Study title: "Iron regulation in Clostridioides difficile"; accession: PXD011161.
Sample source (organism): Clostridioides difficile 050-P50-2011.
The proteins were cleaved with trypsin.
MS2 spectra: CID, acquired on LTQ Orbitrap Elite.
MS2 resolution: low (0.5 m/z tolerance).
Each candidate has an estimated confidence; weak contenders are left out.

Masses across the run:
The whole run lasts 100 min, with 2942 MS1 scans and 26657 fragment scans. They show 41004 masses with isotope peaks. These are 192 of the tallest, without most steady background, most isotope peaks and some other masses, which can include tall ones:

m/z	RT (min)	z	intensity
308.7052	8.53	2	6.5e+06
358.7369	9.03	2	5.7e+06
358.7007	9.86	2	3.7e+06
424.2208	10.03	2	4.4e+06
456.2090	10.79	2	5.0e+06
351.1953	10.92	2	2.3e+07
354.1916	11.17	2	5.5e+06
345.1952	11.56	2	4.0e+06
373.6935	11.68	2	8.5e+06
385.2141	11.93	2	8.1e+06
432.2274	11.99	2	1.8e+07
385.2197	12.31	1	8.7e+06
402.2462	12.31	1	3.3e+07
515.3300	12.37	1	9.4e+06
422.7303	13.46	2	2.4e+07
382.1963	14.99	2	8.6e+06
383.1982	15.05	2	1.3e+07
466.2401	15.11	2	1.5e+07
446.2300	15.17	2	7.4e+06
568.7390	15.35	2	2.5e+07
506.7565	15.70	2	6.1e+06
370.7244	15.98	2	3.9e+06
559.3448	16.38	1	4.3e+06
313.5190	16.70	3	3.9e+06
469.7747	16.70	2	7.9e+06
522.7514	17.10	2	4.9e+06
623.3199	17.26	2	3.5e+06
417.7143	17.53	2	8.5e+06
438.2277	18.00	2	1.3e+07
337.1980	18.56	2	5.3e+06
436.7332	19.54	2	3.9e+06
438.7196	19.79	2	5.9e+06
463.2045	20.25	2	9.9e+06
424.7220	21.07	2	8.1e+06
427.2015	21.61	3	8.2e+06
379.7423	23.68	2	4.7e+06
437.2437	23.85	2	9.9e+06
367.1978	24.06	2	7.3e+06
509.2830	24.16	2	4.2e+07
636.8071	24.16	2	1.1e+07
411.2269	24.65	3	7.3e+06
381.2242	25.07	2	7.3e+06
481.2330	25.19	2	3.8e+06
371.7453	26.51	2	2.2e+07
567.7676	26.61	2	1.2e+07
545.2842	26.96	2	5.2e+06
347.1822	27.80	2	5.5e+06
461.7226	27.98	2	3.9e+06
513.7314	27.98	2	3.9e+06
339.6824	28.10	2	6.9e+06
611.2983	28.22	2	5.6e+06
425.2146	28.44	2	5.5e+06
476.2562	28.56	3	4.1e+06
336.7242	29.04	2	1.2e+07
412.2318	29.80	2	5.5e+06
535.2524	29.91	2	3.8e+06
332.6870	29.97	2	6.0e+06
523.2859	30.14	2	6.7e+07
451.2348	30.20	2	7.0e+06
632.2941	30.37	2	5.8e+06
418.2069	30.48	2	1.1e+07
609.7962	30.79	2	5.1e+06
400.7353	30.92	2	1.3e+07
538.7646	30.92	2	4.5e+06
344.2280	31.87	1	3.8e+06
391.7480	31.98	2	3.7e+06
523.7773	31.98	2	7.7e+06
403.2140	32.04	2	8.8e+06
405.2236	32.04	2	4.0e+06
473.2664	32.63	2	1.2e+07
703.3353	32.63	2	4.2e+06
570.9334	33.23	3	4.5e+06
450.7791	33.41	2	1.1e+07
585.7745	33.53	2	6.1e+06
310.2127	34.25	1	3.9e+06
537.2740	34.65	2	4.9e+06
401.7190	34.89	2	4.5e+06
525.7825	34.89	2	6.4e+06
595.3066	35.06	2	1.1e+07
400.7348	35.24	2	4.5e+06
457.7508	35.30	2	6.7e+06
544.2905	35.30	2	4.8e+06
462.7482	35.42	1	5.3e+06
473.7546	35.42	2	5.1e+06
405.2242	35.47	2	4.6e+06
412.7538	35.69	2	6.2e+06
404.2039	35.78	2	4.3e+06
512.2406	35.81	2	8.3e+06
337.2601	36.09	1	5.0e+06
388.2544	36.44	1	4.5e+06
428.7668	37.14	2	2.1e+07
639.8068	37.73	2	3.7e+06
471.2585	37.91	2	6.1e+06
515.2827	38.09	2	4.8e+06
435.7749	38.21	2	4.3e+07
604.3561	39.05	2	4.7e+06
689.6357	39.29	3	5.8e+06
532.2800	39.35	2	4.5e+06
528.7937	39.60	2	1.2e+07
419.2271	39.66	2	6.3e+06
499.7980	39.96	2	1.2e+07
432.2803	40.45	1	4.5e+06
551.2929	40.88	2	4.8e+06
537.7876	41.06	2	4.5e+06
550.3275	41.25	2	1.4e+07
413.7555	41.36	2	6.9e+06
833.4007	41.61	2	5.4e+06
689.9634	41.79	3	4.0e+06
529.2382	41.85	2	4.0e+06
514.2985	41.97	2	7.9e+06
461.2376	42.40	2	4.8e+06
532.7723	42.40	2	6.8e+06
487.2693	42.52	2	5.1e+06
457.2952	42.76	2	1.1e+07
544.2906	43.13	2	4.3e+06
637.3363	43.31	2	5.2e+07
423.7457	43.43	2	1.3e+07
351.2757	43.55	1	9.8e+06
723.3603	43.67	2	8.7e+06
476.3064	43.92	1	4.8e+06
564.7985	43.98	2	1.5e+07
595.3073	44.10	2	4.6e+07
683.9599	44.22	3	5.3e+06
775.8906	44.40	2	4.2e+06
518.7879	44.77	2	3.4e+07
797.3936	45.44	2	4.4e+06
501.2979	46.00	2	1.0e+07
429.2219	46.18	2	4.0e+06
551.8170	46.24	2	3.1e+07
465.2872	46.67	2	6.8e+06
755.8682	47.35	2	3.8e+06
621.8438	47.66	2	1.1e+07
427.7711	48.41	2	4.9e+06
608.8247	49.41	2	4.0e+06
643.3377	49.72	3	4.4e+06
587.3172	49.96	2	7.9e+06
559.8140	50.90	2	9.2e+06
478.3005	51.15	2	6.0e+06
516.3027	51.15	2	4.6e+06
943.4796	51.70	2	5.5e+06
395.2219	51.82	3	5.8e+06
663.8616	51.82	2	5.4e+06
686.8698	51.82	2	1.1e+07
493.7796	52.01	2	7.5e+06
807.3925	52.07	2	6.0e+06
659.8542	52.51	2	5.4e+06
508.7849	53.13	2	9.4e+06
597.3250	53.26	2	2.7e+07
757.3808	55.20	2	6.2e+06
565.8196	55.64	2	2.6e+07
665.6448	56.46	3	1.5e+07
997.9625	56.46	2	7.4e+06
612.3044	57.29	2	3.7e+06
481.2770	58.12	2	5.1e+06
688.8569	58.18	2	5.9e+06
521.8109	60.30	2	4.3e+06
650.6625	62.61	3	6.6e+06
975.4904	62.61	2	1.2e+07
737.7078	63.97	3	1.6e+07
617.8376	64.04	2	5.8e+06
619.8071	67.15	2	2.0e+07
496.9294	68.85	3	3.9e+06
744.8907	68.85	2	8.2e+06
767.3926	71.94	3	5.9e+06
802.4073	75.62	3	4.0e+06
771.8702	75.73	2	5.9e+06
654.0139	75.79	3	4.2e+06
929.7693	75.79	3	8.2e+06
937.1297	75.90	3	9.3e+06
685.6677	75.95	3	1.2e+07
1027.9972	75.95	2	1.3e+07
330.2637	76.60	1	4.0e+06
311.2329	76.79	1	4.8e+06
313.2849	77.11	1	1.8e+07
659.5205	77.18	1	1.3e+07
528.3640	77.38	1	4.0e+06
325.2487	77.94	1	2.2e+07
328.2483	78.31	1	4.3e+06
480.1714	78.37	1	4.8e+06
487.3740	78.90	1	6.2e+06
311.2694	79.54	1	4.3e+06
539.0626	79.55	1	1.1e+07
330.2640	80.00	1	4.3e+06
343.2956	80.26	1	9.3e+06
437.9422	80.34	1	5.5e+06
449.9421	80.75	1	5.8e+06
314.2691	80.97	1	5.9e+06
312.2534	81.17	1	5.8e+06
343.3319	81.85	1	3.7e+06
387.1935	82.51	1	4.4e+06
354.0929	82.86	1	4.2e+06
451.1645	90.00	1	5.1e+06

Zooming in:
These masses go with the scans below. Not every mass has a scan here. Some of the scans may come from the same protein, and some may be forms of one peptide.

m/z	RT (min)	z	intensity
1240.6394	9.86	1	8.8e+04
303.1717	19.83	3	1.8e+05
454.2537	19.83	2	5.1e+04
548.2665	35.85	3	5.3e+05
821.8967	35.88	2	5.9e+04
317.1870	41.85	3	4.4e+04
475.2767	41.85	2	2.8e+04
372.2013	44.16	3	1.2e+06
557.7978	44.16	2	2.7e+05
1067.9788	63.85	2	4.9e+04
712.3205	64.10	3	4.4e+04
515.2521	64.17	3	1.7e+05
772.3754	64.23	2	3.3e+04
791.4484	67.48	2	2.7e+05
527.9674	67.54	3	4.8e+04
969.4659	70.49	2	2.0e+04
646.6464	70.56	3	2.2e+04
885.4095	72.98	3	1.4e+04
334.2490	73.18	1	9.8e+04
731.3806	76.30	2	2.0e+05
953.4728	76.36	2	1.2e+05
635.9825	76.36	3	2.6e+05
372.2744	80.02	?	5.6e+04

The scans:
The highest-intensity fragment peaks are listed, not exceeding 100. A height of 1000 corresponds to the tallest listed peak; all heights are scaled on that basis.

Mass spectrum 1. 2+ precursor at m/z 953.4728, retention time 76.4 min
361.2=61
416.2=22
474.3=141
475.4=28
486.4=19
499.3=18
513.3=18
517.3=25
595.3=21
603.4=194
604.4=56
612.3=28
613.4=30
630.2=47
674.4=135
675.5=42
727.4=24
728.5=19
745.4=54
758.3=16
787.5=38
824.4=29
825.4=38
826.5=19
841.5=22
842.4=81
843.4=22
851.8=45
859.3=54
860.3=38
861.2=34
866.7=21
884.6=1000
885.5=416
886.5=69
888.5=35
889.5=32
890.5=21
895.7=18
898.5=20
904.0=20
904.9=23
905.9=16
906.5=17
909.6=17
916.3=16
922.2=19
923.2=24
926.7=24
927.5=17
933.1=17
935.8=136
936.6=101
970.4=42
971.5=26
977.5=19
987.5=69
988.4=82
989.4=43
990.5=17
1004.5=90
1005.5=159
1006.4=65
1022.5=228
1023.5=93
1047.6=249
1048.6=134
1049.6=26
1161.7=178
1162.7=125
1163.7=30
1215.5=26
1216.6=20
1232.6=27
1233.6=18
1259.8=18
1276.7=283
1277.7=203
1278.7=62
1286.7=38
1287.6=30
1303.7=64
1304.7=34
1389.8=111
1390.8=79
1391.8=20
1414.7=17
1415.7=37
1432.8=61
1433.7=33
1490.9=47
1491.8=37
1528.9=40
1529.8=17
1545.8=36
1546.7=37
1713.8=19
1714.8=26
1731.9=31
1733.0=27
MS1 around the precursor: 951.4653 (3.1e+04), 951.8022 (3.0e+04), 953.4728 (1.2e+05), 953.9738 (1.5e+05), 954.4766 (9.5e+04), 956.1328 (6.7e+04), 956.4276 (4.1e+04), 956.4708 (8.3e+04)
Sequence: VSNDTLDNYPLAELWR
Confidence: very strong
Source protein: DUF4132 domain-containing protein (CD630_03400, Q18D80)
Interpreted peaks:
361.2  y2
416.2  b4
474.3  y3
475.4  y3 isotope
499.3  b5-H2O
517.3  b5
603.4  y4
604.4  y4 isotope
612.3  b6-H2O
613.4  b6-NH3
630.2  b6
674.4  y5
675.5  y5 isotope
727.4  b7-H2O
745.4  b7
787.5  y6
841.5  b8-H2O
842.4  b8-NH3
843.4  b8-NH3 isotope
859.3  b8
860.3  b8 isotope
884.6  y7
885.5  y7 isotope
1004.5  b9-H2O
1005.5  b9-NH3
1006.4  b9-NH3 isotope
1022.5  b9
1023.5  b9 isotope
1047.6  y8
1048.6  y8 isotope
1161.7  y9
1162.7  y9 isotope
1215.5  b11-NH3
1216.6  b11-NH3 isotope
1232.6  b11
1233.6  b11 isotope
1276.7  y10
1277.7  y10 isotope
1286.7  b12-NH3
1287.6  b12-NH3 isotope
1303.7  b12
1304.7  b12 isotope
1389.8  y11
1390.8  y11 isotope
1414.7  b13-H2O
1415.7  b13-NH3
1432.8  b13
1433.7  b13 isotope
1490.9  y12
1491.8  y12 isotope
1545.8  b14
1546.7  b14 isotope
1713.8  b15-H2O
1714.8  b15-NH3
1731.9  b15
1733.0  b15 isotope

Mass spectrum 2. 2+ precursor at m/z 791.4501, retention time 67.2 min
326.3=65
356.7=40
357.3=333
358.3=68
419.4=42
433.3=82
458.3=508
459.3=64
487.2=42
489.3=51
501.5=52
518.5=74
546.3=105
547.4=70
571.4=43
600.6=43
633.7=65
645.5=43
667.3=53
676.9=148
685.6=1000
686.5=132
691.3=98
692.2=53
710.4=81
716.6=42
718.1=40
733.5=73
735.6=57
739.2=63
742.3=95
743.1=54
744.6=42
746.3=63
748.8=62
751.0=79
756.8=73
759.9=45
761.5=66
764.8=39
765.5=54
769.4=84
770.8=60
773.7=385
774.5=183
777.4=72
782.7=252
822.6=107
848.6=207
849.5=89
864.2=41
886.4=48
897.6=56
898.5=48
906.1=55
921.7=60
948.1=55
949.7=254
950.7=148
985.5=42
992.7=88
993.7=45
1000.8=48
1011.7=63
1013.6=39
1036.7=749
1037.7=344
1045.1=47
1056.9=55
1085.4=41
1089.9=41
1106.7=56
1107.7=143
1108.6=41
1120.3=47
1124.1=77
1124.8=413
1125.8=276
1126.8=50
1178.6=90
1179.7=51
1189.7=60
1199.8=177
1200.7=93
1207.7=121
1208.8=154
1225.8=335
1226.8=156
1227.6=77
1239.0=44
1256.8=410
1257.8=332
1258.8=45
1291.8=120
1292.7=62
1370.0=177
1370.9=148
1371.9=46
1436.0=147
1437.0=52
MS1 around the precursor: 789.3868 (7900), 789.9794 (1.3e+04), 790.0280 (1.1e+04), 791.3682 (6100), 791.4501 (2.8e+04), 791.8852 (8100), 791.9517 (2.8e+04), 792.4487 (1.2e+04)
Sequence: VLLGYSTYNLTPIK
Confidence: very strong
Source protein: DUF4132 domain-containing protein (CD630_03400, Q18D80)
Interpreted peaks:
326.3  b3
357.3  y3
358.3  y3 isotope
458.3  y4
459.3  y4 isotope
518.5  a5
571.4  y5
685.6  y6 or y12^2+
716.6  b7-H2O
742.3  y13^2+
782.7  precursor-H2O^2+
848.6  y7
849.5  y7 isotope
897.6  b8
949.7  y8
950.7  y8 isotope
1011.7  b9
1036.7  y9
1037.7  y9 isotope
1106.7  b10-H2O
1107.7  b10-NH3
1108.6  b10-NH3 isotope
1124.8  b10
1125.8  b10 isotope
1199.8  y10
1200.7  y10 isotope
1208.8  b11-NH3
1225.8  b11
1226.8  b11 isotope
1256.8  y11
1257.8  y11 isotope
1370.0  y12
1370.9  y12 isotope
1436.0  b13
1437.0  b13 isotope

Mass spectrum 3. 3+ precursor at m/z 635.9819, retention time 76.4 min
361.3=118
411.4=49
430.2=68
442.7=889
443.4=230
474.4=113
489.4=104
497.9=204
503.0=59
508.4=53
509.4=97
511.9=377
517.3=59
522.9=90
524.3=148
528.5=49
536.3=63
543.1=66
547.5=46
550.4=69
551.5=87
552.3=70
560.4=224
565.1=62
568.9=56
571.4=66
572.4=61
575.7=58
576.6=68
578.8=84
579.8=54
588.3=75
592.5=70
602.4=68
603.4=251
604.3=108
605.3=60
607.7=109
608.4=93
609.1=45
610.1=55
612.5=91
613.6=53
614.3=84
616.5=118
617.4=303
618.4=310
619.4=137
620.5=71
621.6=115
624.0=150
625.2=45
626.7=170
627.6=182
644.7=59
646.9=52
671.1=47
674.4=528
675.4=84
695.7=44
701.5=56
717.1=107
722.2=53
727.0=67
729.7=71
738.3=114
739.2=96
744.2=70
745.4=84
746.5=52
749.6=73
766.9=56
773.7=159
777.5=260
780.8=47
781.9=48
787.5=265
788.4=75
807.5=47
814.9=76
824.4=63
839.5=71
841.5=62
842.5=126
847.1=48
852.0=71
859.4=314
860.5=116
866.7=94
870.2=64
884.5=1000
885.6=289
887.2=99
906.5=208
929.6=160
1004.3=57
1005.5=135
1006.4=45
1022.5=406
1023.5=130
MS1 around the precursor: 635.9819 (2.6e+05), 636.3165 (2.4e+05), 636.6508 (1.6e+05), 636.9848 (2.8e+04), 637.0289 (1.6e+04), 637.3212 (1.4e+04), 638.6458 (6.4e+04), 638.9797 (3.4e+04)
Same neutral mass as scan 1, at another charge and at about the same time. Recurring here: that scan's b8, b9, y2, y3, y4, y5, y6 and y7.
Sequence: VSNDTLDNYPLAELWR
Confidence: very strong
Source protein: DUF4132 domain-containing protein (CD630_03400, Q18D80)
Interpreted peaks:
361.3  y2
442.7  y7^2+
474.4  y3
511.9  b9^2+
517.3  b5
524.3  y8^2+
560.4  b10^2+
603.4  y4
604.3  y4 isotope
674.4  y5
675.4  y5 isotope
717.1  b13^2+
745.4  b7
746.5  b7 isotope
787.5  y6
788.4  y6 isotope
859.4  b8
866.7  b15^2+
884.5  y7
885.6  y7 isotope
1022.5  b9
1023.5  b9 isotope

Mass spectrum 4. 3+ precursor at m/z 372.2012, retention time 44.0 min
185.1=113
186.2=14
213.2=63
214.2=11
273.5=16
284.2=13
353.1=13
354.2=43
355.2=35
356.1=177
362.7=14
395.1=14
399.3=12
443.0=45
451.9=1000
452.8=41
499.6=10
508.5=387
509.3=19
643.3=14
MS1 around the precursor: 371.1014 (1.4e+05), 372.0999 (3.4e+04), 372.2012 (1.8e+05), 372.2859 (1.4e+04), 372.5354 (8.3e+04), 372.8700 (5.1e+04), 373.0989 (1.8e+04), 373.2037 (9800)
Sequence: VLLNEFDHK
Confidence: very strong
Source protein: DUF4132 domain-containing protein (CD630_03400, Q18D80)
Interpreted peaks:
185.1  a2
213.2  b2
443.0  y7-H2O^2+
451.9  y7^2+
508.5  y8^2+

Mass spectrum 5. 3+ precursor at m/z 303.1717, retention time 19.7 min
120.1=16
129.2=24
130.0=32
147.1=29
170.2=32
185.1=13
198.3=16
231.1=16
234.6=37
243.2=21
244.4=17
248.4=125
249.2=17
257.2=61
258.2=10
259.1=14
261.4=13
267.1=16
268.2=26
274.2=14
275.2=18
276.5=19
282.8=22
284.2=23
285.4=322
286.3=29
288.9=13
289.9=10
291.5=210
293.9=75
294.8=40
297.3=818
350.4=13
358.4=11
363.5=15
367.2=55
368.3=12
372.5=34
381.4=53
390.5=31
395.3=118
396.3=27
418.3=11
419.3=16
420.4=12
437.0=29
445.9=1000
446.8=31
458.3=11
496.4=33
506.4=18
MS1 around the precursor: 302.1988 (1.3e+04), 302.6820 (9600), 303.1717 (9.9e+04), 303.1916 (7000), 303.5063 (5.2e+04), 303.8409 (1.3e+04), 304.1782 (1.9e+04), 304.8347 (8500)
Sequence: QRVEFTK
Confidence: very strong
Source protein: DUF4132 domain-containing protein (CD630_03400, Q18D80)
Interpreted peaks:
129.2  y1-H2O
147.1  y1
248.4  y2 or b4-H2O^2+
285.4  b2
297.3  precursor-H2O^3+
390.5  y6^2+
395.3  y3
396.3  y3 isotope

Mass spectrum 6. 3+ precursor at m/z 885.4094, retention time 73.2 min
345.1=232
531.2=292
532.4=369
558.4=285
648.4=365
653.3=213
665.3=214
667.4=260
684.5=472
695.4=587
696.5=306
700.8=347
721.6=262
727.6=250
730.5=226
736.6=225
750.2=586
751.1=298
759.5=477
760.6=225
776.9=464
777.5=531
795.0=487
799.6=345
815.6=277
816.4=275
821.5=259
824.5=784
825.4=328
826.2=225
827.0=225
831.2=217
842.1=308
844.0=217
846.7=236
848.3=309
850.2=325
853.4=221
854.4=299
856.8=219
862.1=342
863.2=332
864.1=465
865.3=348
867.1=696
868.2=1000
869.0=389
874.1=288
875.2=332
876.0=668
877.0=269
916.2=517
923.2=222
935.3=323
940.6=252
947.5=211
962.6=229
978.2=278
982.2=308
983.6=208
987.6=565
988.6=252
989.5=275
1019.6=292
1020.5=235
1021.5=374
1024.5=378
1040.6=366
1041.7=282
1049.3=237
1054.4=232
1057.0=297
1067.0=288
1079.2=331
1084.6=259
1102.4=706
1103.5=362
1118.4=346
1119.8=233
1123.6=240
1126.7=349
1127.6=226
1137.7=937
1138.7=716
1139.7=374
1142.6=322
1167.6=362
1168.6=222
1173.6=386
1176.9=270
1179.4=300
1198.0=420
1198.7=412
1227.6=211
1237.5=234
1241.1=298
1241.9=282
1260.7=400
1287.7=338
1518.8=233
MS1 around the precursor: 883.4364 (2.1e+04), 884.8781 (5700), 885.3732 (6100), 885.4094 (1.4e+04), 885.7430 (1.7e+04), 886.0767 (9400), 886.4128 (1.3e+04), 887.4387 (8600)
Sequence: VYEKFDELITENADYEYEVER
Confidence: very strong
Source protein: DUF4132 domain-containing protein (CD630_03400, Q18D80)
Interpreted peaks:
532.4  y4
667.4  b5
684.5  b11^2+
695.4  y5
696.5  y5 isotope
759.5  y12^2+
776.9  b13^2+
824.5  y6
825.4  y6 isotope
916.2  b15^2+
987.6  y7
988.6  y7 isotope
1024.5  b8
1084.6  y8-H2O
1102.4  y8
1103.5  y8 isotope
1126.7  b18^2+
1137.7  b9
1138.7  b9 isotope
1173.6  y9
1287.7  y10

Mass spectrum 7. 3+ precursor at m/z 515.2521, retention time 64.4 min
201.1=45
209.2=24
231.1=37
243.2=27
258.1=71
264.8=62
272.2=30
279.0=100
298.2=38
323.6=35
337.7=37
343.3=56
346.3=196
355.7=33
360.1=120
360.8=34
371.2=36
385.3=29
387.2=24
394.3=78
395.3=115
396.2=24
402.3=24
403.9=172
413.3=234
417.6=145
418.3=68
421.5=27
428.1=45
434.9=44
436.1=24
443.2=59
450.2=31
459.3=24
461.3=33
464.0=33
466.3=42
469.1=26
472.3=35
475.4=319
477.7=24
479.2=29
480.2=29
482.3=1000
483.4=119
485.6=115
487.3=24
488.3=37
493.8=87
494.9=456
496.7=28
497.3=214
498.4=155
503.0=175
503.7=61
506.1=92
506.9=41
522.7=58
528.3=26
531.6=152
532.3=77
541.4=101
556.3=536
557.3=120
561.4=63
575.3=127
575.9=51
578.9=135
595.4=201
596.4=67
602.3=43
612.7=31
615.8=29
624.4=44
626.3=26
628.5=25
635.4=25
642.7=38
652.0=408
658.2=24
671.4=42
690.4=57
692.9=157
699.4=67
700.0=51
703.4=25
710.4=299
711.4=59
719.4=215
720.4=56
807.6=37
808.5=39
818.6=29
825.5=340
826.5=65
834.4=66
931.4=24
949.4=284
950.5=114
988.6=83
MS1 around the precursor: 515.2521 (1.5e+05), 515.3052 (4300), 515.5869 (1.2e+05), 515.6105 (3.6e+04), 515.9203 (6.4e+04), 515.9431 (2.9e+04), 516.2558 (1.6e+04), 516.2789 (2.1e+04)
Sequence: AHSFIYDDISFTK
Confidence: very strong
Source protein: DUF4132 domain-containing protein (CD630_03400, Q18D80)
Interpreted peaks:
209.2  b2
355.7  y6^2+
360.1  b6^2+
395.3  y3
396.2  y3 isotope
413.3  y7^2+
417.6  b7^2+
443.2  b4
475.4  b8^2+
482.3  y4
483.4  y4 isotope
494.9  y8^2+
556.3  b5
557.3  b5 isotope
575.3  b10^2+
595.4  y5
596.4  y5 isotope
699.4  b12^2+
710.4  y6
711.4  y6 isotope
719.4  b6
720.4  b6 isotope
825.5  y7
826.5  y7 isotope
834.4  b7
949.4  b8
950.5  b8 isotope
988.6  y8

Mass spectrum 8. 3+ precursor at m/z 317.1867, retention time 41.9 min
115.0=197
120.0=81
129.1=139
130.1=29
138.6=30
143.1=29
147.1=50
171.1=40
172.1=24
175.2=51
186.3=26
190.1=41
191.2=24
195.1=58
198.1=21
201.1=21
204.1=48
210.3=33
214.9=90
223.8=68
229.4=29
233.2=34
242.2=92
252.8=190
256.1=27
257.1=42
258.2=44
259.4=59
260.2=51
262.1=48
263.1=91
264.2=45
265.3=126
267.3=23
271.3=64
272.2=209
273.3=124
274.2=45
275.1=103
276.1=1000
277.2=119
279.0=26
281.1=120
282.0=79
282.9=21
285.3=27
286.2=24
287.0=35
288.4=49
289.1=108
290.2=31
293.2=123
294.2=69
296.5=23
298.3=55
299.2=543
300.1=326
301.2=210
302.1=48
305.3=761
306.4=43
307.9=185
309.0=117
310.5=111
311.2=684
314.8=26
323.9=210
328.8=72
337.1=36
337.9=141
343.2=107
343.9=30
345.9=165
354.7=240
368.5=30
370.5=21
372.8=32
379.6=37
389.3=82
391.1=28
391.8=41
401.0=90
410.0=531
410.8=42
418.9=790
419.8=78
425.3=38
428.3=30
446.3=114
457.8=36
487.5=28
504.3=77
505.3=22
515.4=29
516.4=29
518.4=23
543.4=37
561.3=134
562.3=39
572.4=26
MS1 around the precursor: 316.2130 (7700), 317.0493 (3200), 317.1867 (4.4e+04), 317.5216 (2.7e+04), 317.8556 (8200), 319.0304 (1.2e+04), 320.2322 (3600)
Sequence: LKFN[+0.9840]GLTR
Confidence: very strong
Source protein: DUF4132 domain-containing protein (CD630_03400, Q18D80)
Interpreted peaks:
120.0  imm F
242.2  b2
252.8  b4^2+
272.2  b5-H2O^2+ or y5-H2O^2+
276.1  y2
281.1  y5^2+ or b5^2+
311.2  precursor-H2O^3+
337.9  b6^2+
354.7  y6^2+
389.3  y3 or b3
418.9  y7^2+
446.3  y4
504.3  b4
505.3  b4 isotope
561.3  y5 or b5

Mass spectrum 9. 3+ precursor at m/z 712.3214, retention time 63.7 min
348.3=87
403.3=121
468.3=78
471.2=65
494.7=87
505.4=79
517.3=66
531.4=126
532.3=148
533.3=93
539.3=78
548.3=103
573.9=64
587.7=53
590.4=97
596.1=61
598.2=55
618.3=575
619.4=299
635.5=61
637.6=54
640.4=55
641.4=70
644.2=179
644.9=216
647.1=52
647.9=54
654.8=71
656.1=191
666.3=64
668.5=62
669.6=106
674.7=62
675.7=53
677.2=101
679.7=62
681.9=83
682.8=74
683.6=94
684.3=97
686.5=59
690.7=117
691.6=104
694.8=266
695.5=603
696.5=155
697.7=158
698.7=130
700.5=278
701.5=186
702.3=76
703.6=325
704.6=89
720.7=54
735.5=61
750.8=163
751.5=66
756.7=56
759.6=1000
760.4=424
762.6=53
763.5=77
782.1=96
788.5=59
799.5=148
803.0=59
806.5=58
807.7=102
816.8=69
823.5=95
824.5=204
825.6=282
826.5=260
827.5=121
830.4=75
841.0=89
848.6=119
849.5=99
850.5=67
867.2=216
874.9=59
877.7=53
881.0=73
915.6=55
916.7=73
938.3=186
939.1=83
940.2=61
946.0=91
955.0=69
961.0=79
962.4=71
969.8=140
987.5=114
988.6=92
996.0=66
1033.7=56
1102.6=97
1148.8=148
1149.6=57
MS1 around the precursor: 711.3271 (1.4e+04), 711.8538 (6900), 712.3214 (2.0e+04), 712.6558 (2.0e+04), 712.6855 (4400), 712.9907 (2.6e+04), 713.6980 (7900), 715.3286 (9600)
Against scan 6, this peptide measures about 519.26 Da lighter. Shared peaks include that scan's y4, y5, y6, y7, y8 and y12^2+. Moved by the same mass, divided by the ion's charge: scan 6's b8 to 505.4 (b4 here), b9 to 618.3 (b5 here), b18^2+ to 867.2 (b14^2+ here).
Sequence: FDELITENADYEYEVER
Confidence: very strong
Source protein: DUF4132 domain-containing protein (CD630_03400, Q18D80)
Interpreted peaks:
348.3  y5^2+
403.3  y3
505.4  b4
532.3  y4
618.3  b5
619.4  b5 isotope
695.5  y5
696.5  y5 isotope
759.6  y12^2+
824.5  y6
848.6  b7
867.2  b14^2+
962.4  b8
987.5  y7
988.6  y7 isotope
1102.6  y8
1148.8  b10
1149.6  b10 isotope

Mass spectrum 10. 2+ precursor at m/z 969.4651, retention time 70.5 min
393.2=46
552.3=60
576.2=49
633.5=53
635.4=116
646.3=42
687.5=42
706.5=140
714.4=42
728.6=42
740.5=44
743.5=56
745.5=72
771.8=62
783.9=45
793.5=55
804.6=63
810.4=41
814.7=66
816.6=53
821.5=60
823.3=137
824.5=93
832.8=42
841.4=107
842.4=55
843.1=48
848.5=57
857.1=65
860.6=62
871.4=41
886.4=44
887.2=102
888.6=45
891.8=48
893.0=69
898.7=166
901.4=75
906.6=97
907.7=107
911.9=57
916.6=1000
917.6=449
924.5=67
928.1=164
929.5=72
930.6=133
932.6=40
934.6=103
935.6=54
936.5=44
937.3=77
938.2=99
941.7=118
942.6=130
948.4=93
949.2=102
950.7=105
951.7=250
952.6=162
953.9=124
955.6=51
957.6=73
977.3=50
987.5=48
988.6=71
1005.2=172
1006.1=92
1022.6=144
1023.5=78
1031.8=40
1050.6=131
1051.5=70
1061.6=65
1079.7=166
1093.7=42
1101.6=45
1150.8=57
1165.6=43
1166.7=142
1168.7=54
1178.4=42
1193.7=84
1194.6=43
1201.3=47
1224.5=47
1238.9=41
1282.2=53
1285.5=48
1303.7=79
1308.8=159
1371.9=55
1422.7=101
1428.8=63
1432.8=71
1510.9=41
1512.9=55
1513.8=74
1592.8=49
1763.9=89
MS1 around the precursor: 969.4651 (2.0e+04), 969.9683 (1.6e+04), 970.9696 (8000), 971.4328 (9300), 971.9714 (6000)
Compared with scan 1, this peptide measures about 31.98 Da heavier. Recurring here: that scan's b7, b9, b12 and b13. Shifted by that mass: scan 1's b15 to 1763.9, y2 to 393.2, y4 to 635.4, y5 to 706.5, y7 to 916.6.
Sequence: VSNDTLDNYPLAELW[+31.9898]R
Confidence: strong
Source protein: DUF4132 domain-containing protein (CD630_03400, Q18D80)
Interpreted peaks:
393.2  y2
635.4  y4
706.5  y5
728.6  b7-NH3
745.5  b7
841.4  b8-H2O
898.7  y7-H2O
916.6  y7
917.6  y7 isotope
1022.6  b9
1023.5  b9 isotope
1061.6  y8-H2O
1079.7  y8
1101.6  b10-H2O
1193.7  y9
1194.6  y9 isotope
1303.7  b12
1308.8  y10
1432.8  b13
1763.9  b15

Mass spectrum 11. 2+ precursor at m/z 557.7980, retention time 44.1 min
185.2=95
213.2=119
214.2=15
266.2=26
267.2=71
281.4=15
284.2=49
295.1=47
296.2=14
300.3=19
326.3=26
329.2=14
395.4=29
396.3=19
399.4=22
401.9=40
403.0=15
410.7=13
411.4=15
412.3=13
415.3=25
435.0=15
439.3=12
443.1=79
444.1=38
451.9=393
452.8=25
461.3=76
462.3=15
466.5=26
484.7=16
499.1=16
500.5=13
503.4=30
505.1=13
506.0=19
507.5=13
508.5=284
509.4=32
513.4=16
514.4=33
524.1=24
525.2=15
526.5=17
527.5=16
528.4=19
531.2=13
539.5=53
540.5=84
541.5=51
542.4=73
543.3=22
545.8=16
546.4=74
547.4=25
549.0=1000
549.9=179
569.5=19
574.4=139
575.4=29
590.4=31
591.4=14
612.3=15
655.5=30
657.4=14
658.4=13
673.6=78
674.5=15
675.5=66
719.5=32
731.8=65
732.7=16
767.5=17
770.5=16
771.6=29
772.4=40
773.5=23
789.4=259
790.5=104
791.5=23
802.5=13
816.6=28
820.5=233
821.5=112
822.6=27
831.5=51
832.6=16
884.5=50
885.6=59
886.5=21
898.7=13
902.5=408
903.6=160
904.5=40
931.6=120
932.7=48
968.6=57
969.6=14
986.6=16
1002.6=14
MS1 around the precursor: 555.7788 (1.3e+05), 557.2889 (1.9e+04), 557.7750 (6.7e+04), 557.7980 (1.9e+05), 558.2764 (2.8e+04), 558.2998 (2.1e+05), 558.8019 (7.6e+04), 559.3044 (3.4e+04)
Same neutral mass as scan 4, in a different charge state and at about the same time. Recurring here: scan 4's b2, y7^2+ and y8^2+.
Sequence: VLLNEFDHK
Confidence: very strong
Source protein: DUF4132 domain-containing protein (CD630_03400, Q18D80)
Interpreted peaks:
185.2  a2
213.2  b2
284.2  y2
326.3  b3
399.4  y3
451.9  y7^2+
508.5  y8^2+
546.4  y4
547.4  y4 isotope
549.0  precursor-H2O^2+
675.5  y5
772.4  y6-NH3
773.5  y6-NH3 isotope
789.4  y6
790.5  y6 isotope
831.5  b7
832.6  b7 isotope
884.5  y7-H2O
885.6  y7-NH3
886.5  y7-NH3 isotope
902.5  y7
903.6  y7 isotope
968.6  b8
969.6  b8 isotope

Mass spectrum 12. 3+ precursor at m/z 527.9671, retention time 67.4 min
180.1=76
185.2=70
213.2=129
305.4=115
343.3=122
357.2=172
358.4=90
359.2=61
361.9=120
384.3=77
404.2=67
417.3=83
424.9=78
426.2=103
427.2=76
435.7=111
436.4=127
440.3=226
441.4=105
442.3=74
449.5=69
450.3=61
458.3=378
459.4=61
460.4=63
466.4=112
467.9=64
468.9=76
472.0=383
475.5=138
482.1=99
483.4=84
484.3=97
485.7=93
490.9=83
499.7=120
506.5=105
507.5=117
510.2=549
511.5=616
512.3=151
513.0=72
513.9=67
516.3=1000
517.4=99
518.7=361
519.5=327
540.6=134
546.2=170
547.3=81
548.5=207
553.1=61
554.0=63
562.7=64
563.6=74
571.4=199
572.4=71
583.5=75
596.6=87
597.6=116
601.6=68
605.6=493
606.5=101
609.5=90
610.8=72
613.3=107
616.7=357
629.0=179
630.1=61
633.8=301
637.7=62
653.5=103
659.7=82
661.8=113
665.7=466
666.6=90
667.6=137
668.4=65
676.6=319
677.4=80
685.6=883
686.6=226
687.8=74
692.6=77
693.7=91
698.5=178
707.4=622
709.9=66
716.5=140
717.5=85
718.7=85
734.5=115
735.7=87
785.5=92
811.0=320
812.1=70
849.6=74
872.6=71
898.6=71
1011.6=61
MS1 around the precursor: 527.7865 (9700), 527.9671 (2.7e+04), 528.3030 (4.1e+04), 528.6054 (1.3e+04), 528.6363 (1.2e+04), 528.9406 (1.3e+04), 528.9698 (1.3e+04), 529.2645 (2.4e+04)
The same neutral mass as scan 2, in a different charge state and at about the same time. Shared peaks include that scan's b9, y3, y4 and y5.
Sequence: VLLGYSTYNLTPIK
Confidence: very strong
Source protein: DUF4132 domain-containing protein (CD630_03400, Q18D80)
Interpreted peaks:
185.2  a2
213.2  b2
343.3  y6^2+
357.2  y3
424.9  y7^2+
440.3  y4-H2O or b8-H2O^2+
458.3  y4
459.4  y4 isotope
475.5  y8^2+
506.5  b9^2+
518.7  y9^2+
546.2  b5
547.3  b5 isotope
571.4  y5
572.4  y5 isotope
613.3  b11^2+
629.0  y11^2+
661.8  b12^2+
685.6  y6 or y12^2+
734.5  b7
1011.6  b9

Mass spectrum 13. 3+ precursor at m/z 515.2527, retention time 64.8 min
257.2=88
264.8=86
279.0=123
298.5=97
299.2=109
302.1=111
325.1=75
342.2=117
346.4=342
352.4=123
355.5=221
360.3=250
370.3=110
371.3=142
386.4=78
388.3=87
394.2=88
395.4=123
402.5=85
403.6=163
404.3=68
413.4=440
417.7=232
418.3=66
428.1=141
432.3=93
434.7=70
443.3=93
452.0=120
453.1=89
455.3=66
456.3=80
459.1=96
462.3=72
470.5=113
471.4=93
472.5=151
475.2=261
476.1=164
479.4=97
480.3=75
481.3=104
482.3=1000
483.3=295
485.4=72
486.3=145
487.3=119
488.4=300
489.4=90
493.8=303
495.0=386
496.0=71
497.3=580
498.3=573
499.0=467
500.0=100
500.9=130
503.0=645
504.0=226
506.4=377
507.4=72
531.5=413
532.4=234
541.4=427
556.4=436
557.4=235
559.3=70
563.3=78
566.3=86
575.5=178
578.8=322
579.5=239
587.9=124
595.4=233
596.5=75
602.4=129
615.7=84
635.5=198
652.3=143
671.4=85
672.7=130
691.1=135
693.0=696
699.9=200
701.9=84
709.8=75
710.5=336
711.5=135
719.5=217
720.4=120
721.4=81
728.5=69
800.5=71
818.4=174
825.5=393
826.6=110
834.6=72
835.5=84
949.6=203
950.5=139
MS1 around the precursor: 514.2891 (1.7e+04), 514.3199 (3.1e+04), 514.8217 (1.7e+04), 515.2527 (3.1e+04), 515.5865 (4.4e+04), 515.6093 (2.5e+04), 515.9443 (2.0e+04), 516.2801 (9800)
Same precursor as scan 7 and at about the same time. Shared peaks include scan 7's b10^2+, y3, y4, y5, y6, y7, y7^2+ and y8^2+.
Sequence: AHSFIYDDISFTK
Confidence: very strong
Source protein: DUF4132 domain-containing protein (CD630_03400, Q18D80)
Interpreted peaks:
360.3  b6^2+
395.4  y3
404.3  y7-H2O^2+
413.4  y7^2+
443.3  b4
482.3  y4
483.3  y4 isotope
495.0  y8^2+
556.4  b5
575.5  b10^2+
595.4  y5
596.5  y5 isotope
710.5  y6
711.5  y6 isotope
719.5  b6
720.4  b6 isotope
825.5  y7
826.6  y7 isotope
834.6  b7
949.6  b8
950.5  b8 isotope

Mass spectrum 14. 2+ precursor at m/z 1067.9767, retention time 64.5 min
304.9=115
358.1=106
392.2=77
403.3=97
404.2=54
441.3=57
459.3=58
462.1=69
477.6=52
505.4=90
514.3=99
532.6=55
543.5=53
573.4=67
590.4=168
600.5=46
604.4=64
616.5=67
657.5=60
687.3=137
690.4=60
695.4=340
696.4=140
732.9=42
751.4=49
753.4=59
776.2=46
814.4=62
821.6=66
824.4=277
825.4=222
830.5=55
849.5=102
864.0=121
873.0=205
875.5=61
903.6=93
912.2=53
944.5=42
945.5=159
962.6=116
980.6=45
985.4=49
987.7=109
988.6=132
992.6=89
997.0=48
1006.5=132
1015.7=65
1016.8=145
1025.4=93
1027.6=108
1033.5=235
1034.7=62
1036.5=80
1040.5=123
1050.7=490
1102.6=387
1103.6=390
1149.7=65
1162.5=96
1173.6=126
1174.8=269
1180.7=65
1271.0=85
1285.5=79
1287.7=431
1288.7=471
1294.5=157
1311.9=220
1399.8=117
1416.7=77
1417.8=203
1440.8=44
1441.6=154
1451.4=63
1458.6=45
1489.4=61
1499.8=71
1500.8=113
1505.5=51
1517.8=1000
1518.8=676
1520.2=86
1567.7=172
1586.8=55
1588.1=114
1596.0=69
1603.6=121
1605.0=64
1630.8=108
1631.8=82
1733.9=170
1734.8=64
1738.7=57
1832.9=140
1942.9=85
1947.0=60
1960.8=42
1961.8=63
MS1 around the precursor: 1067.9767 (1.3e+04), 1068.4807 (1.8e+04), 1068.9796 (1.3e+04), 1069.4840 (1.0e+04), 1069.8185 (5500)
Same neutral mass as scan 9, at another charge. Shared peaks include that scan's b4, b8, y3, y5, y6, y7 and y8.
Sequence: FDELITENADYEYEVER
Confidence: very strong
Source protein: DUF4132 domain-containing protein (CD630_03400, Q18D80)
Interpreted peaks:
392.2  b3
403.3  y3
505.4  b4
514.3  y4-H2O
590.4  a5
600.5  b5-H2O
695.4  y5
696.4  y5 isotope
824.4  y6
830.5  b7-H2O
944.5  b8-H2O
945.5  b8-NH3
962.6  b8
987.7  y7
1015.7  b9-H2O
1033.5  b9
1034.7  b9 isotope
1102.6  y8
1173.6  y9
1287.7  y10
1311.9  b11
1416.7  y11
1440.8  b12
1499.8  y12-H2O
1500.8  y12-NH3
1517.8  y12
1518.8  y12 isotope
1586.8  b13-NH3
1603.6  b13
1630.8  y13
1631.8  y13 isotope
1942.9  b16-H2O
1960.8  b16

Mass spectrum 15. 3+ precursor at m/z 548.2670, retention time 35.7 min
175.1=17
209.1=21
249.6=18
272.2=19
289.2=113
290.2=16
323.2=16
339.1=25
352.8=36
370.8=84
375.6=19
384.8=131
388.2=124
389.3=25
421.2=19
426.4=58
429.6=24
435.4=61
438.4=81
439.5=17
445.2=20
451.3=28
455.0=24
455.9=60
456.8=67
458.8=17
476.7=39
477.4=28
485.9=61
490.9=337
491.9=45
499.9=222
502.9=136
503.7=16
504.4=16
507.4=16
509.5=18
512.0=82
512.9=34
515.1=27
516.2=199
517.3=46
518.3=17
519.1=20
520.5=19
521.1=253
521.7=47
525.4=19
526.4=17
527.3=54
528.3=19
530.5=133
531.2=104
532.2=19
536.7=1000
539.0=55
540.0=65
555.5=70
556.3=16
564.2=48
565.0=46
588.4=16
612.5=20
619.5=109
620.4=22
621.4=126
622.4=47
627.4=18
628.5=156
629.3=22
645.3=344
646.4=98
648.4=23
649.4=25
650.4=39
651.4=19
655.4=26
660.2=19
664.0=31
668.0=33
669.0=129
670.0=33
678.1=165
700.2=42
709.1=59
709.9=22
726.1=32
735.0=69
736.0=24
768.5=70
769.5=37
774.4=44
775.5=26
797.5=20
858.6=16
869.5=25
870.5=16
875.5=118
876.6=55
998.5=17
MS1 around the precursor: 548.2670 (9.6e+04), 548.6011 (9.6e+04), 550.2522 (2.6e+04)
Sequence: AHELGLM[+15.9949]TEEQVNR
Confidence: very strong
Source protein: DUF4132 domain-containing protein (CD630_03400, Q18D80)
Interpreted peaks:
209.1  b2
289.2  y2
384.8  b7^2+
388.2  y3
389.3  y3 isotope
435.4  b8^2+
438.4  y7^2+
451.3  b4
490.9  b9-H2O^2+
499.9  b9^2+
502.9  y8-H2O^2+
512.0  y8^2+
516.2  y4
517.3  y4 isotope
619.5  b11-H2O^2+
621.4  b6
622.4  b6 isotope
628.5  b11^2+
645.3  y5
646.4  y5 isotope
669.0  b12-H2O^2+
678.1  b12^2+
735.0  b13^2+
768.5  b7
769.5  b7 isotope
774.4  y6
775.5  y6 isotope
869.5  b8
870.5  b8 isotope
875.5  y7
876.6  y7 isotope

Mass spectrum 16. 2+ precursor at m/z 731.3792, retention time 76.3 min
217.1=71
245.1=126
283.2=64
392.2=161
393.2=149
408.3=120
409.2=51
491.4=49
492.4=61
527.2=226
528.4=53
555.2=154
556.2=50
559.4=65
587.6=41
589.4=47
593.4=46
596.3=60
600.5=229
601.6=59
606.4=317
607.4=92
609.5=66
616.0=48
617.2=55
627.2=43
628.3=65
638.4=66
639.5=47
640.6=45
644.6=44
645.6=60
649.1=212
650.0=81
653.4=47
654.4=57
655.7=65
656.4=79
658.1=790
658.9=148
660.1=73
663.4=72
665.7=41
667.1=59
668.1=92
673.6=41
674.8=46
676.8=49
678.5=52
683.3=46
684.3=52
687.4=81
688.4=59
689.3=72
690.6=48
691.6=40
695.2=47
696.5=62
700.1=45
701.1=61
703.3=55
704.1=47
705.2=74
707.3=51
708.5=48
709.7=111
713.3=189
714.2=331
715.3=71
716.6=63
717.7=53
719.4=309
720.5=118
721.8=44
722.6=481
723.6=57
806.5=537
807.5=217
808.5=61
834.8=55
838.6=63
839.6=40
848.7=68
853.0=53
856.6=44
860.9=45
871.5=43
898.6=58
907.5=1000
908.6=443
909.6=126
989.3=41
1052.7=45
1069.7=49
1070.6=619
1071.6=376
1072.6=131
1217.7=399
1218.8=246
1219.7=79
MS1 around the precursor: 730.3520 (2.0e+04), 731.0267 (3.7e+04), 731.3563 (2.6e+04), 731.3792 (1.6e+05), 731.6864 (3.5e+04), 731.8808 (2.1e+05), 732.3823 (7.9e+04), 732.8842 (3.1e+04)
Sequence: FPFYTSINVFAR
Confidence: very strong
Source protein: DUF4132 domain-containing protein (CD630_03400, Q18D80)
Interpreted peaks:
217.1  a2
245.1  b2
392.2  b3
393.2  y3
492.4  y4
527.2  a4
555.2  b4
556.2  b4 isotope
589.4  y5-NH3
600.5  y10-H2O^2+
606.4  y5
607.4  y5 isotope
628.3  a5
638.4  b5-H2O
649.1  y11-H2O^2+
656.4  b5
658.1  y11^2+
719.4  y6
720.5  y6 isotope
722.6  precursor-H2O^2+
806.5  y7
807.5  y7 isotope
856.6  b7
907.5  y8
908.6  y8 isotope
1069.7  b9
1070.6  y9
1071.6  y9 isotope
1217.7  y10
1218.8  y10 isotope

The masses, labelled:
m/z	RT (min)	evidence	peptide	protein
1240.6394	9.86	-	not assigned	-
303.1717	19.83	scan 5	QRVEFTK	DUF4132 domain-containing protein (Q18D80)
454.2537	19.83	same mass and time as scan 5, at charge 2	QRVEFTK	DUF4132 domain-containing protein (Q18D80)
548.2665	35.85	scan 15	AHELGLM[+15.9949]TEEQVNR	DUF4132 domain-containing protein (Q18D80)
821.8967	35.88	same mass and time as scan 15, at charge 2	AHELGLM[+15.9949]TEEQVNR	DUF4132 domain-containing protein (Q18D80)
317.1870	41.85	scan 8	LKFN[+0.9840]GLTR	DUF4132 domain-containing protein (Q18D80)
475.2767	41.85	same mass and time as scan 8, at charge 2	LKFN[+0.9840]GLTR	DUF4132 domain-containing protein (Q18D80)
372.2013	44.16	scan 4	VLLNEFDHK	DUF4132 domain-containing protein (Q18D80)
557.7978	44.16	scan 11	VLLNEFDHK	DUF4132 domain-containing protein (Q18D80)
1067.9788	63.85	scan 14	FDELITENADYEYEVER	DUF4132 domain-containing protein (Q18D80)
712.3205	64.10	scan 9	FDELITENADYEYEVER	DUF4132 domain-containing protein (Q18D80)
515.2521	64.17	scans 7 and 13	AHSFIYDDISFTK	DUF4132 domain-containing protein (Q18D80)
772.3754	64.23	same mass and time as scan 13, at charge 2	AHSFIYDDISFTK	DUF4132 domain-containing protein (Q18D80)
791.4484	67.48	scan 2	VLLGYSTYNLTPIK	DUF4132 domain-containing protein (Q18D80)
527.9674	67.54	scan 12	VLLGYSTYNLTPIK	DUF4132 domain-containing protein (Q18D80)
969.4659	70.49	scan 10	VSNDTLDNYPLAELW[+31.9898]R	DUF4132 domain-containing protein (Q18D80)
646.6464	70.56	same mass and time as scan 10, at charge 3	VSNDTLDNYPLAELW[+31.9898]R	DUF4132 domain-containing protein (Q18D80)
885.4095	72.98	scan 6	VYEKFDELITENADYEYEVER	DUF4132 domain-containing protein (Q18D80)
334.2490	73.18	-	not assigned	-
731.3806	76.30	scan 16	FPFYTSINVFAR	DUF4132 domain-containing protein (Q18D80)
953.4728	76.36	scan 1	VSNDTLDNYPLAELWR	DUF4132 domain-containing protein (Q18D80)
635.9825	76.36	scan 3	VSNDTLDNYPLAELWR	DUF4132 domain-containing protein (Q18D80)
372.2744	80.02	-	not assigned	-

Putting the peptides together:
- Scans 1, 2, 3, 4, 5, 6, 7, 8, 9, 10, 11, 12, 13, 14, 15 and 16: 10 peptides of DUF4132 domain-containing protein (CD630_03400, Q18D80). These scans cover residues 705-725, 733-746, 749-764, 821-828, 833-841, 866-872, 896-908 and 924-949 of its 1685 residues.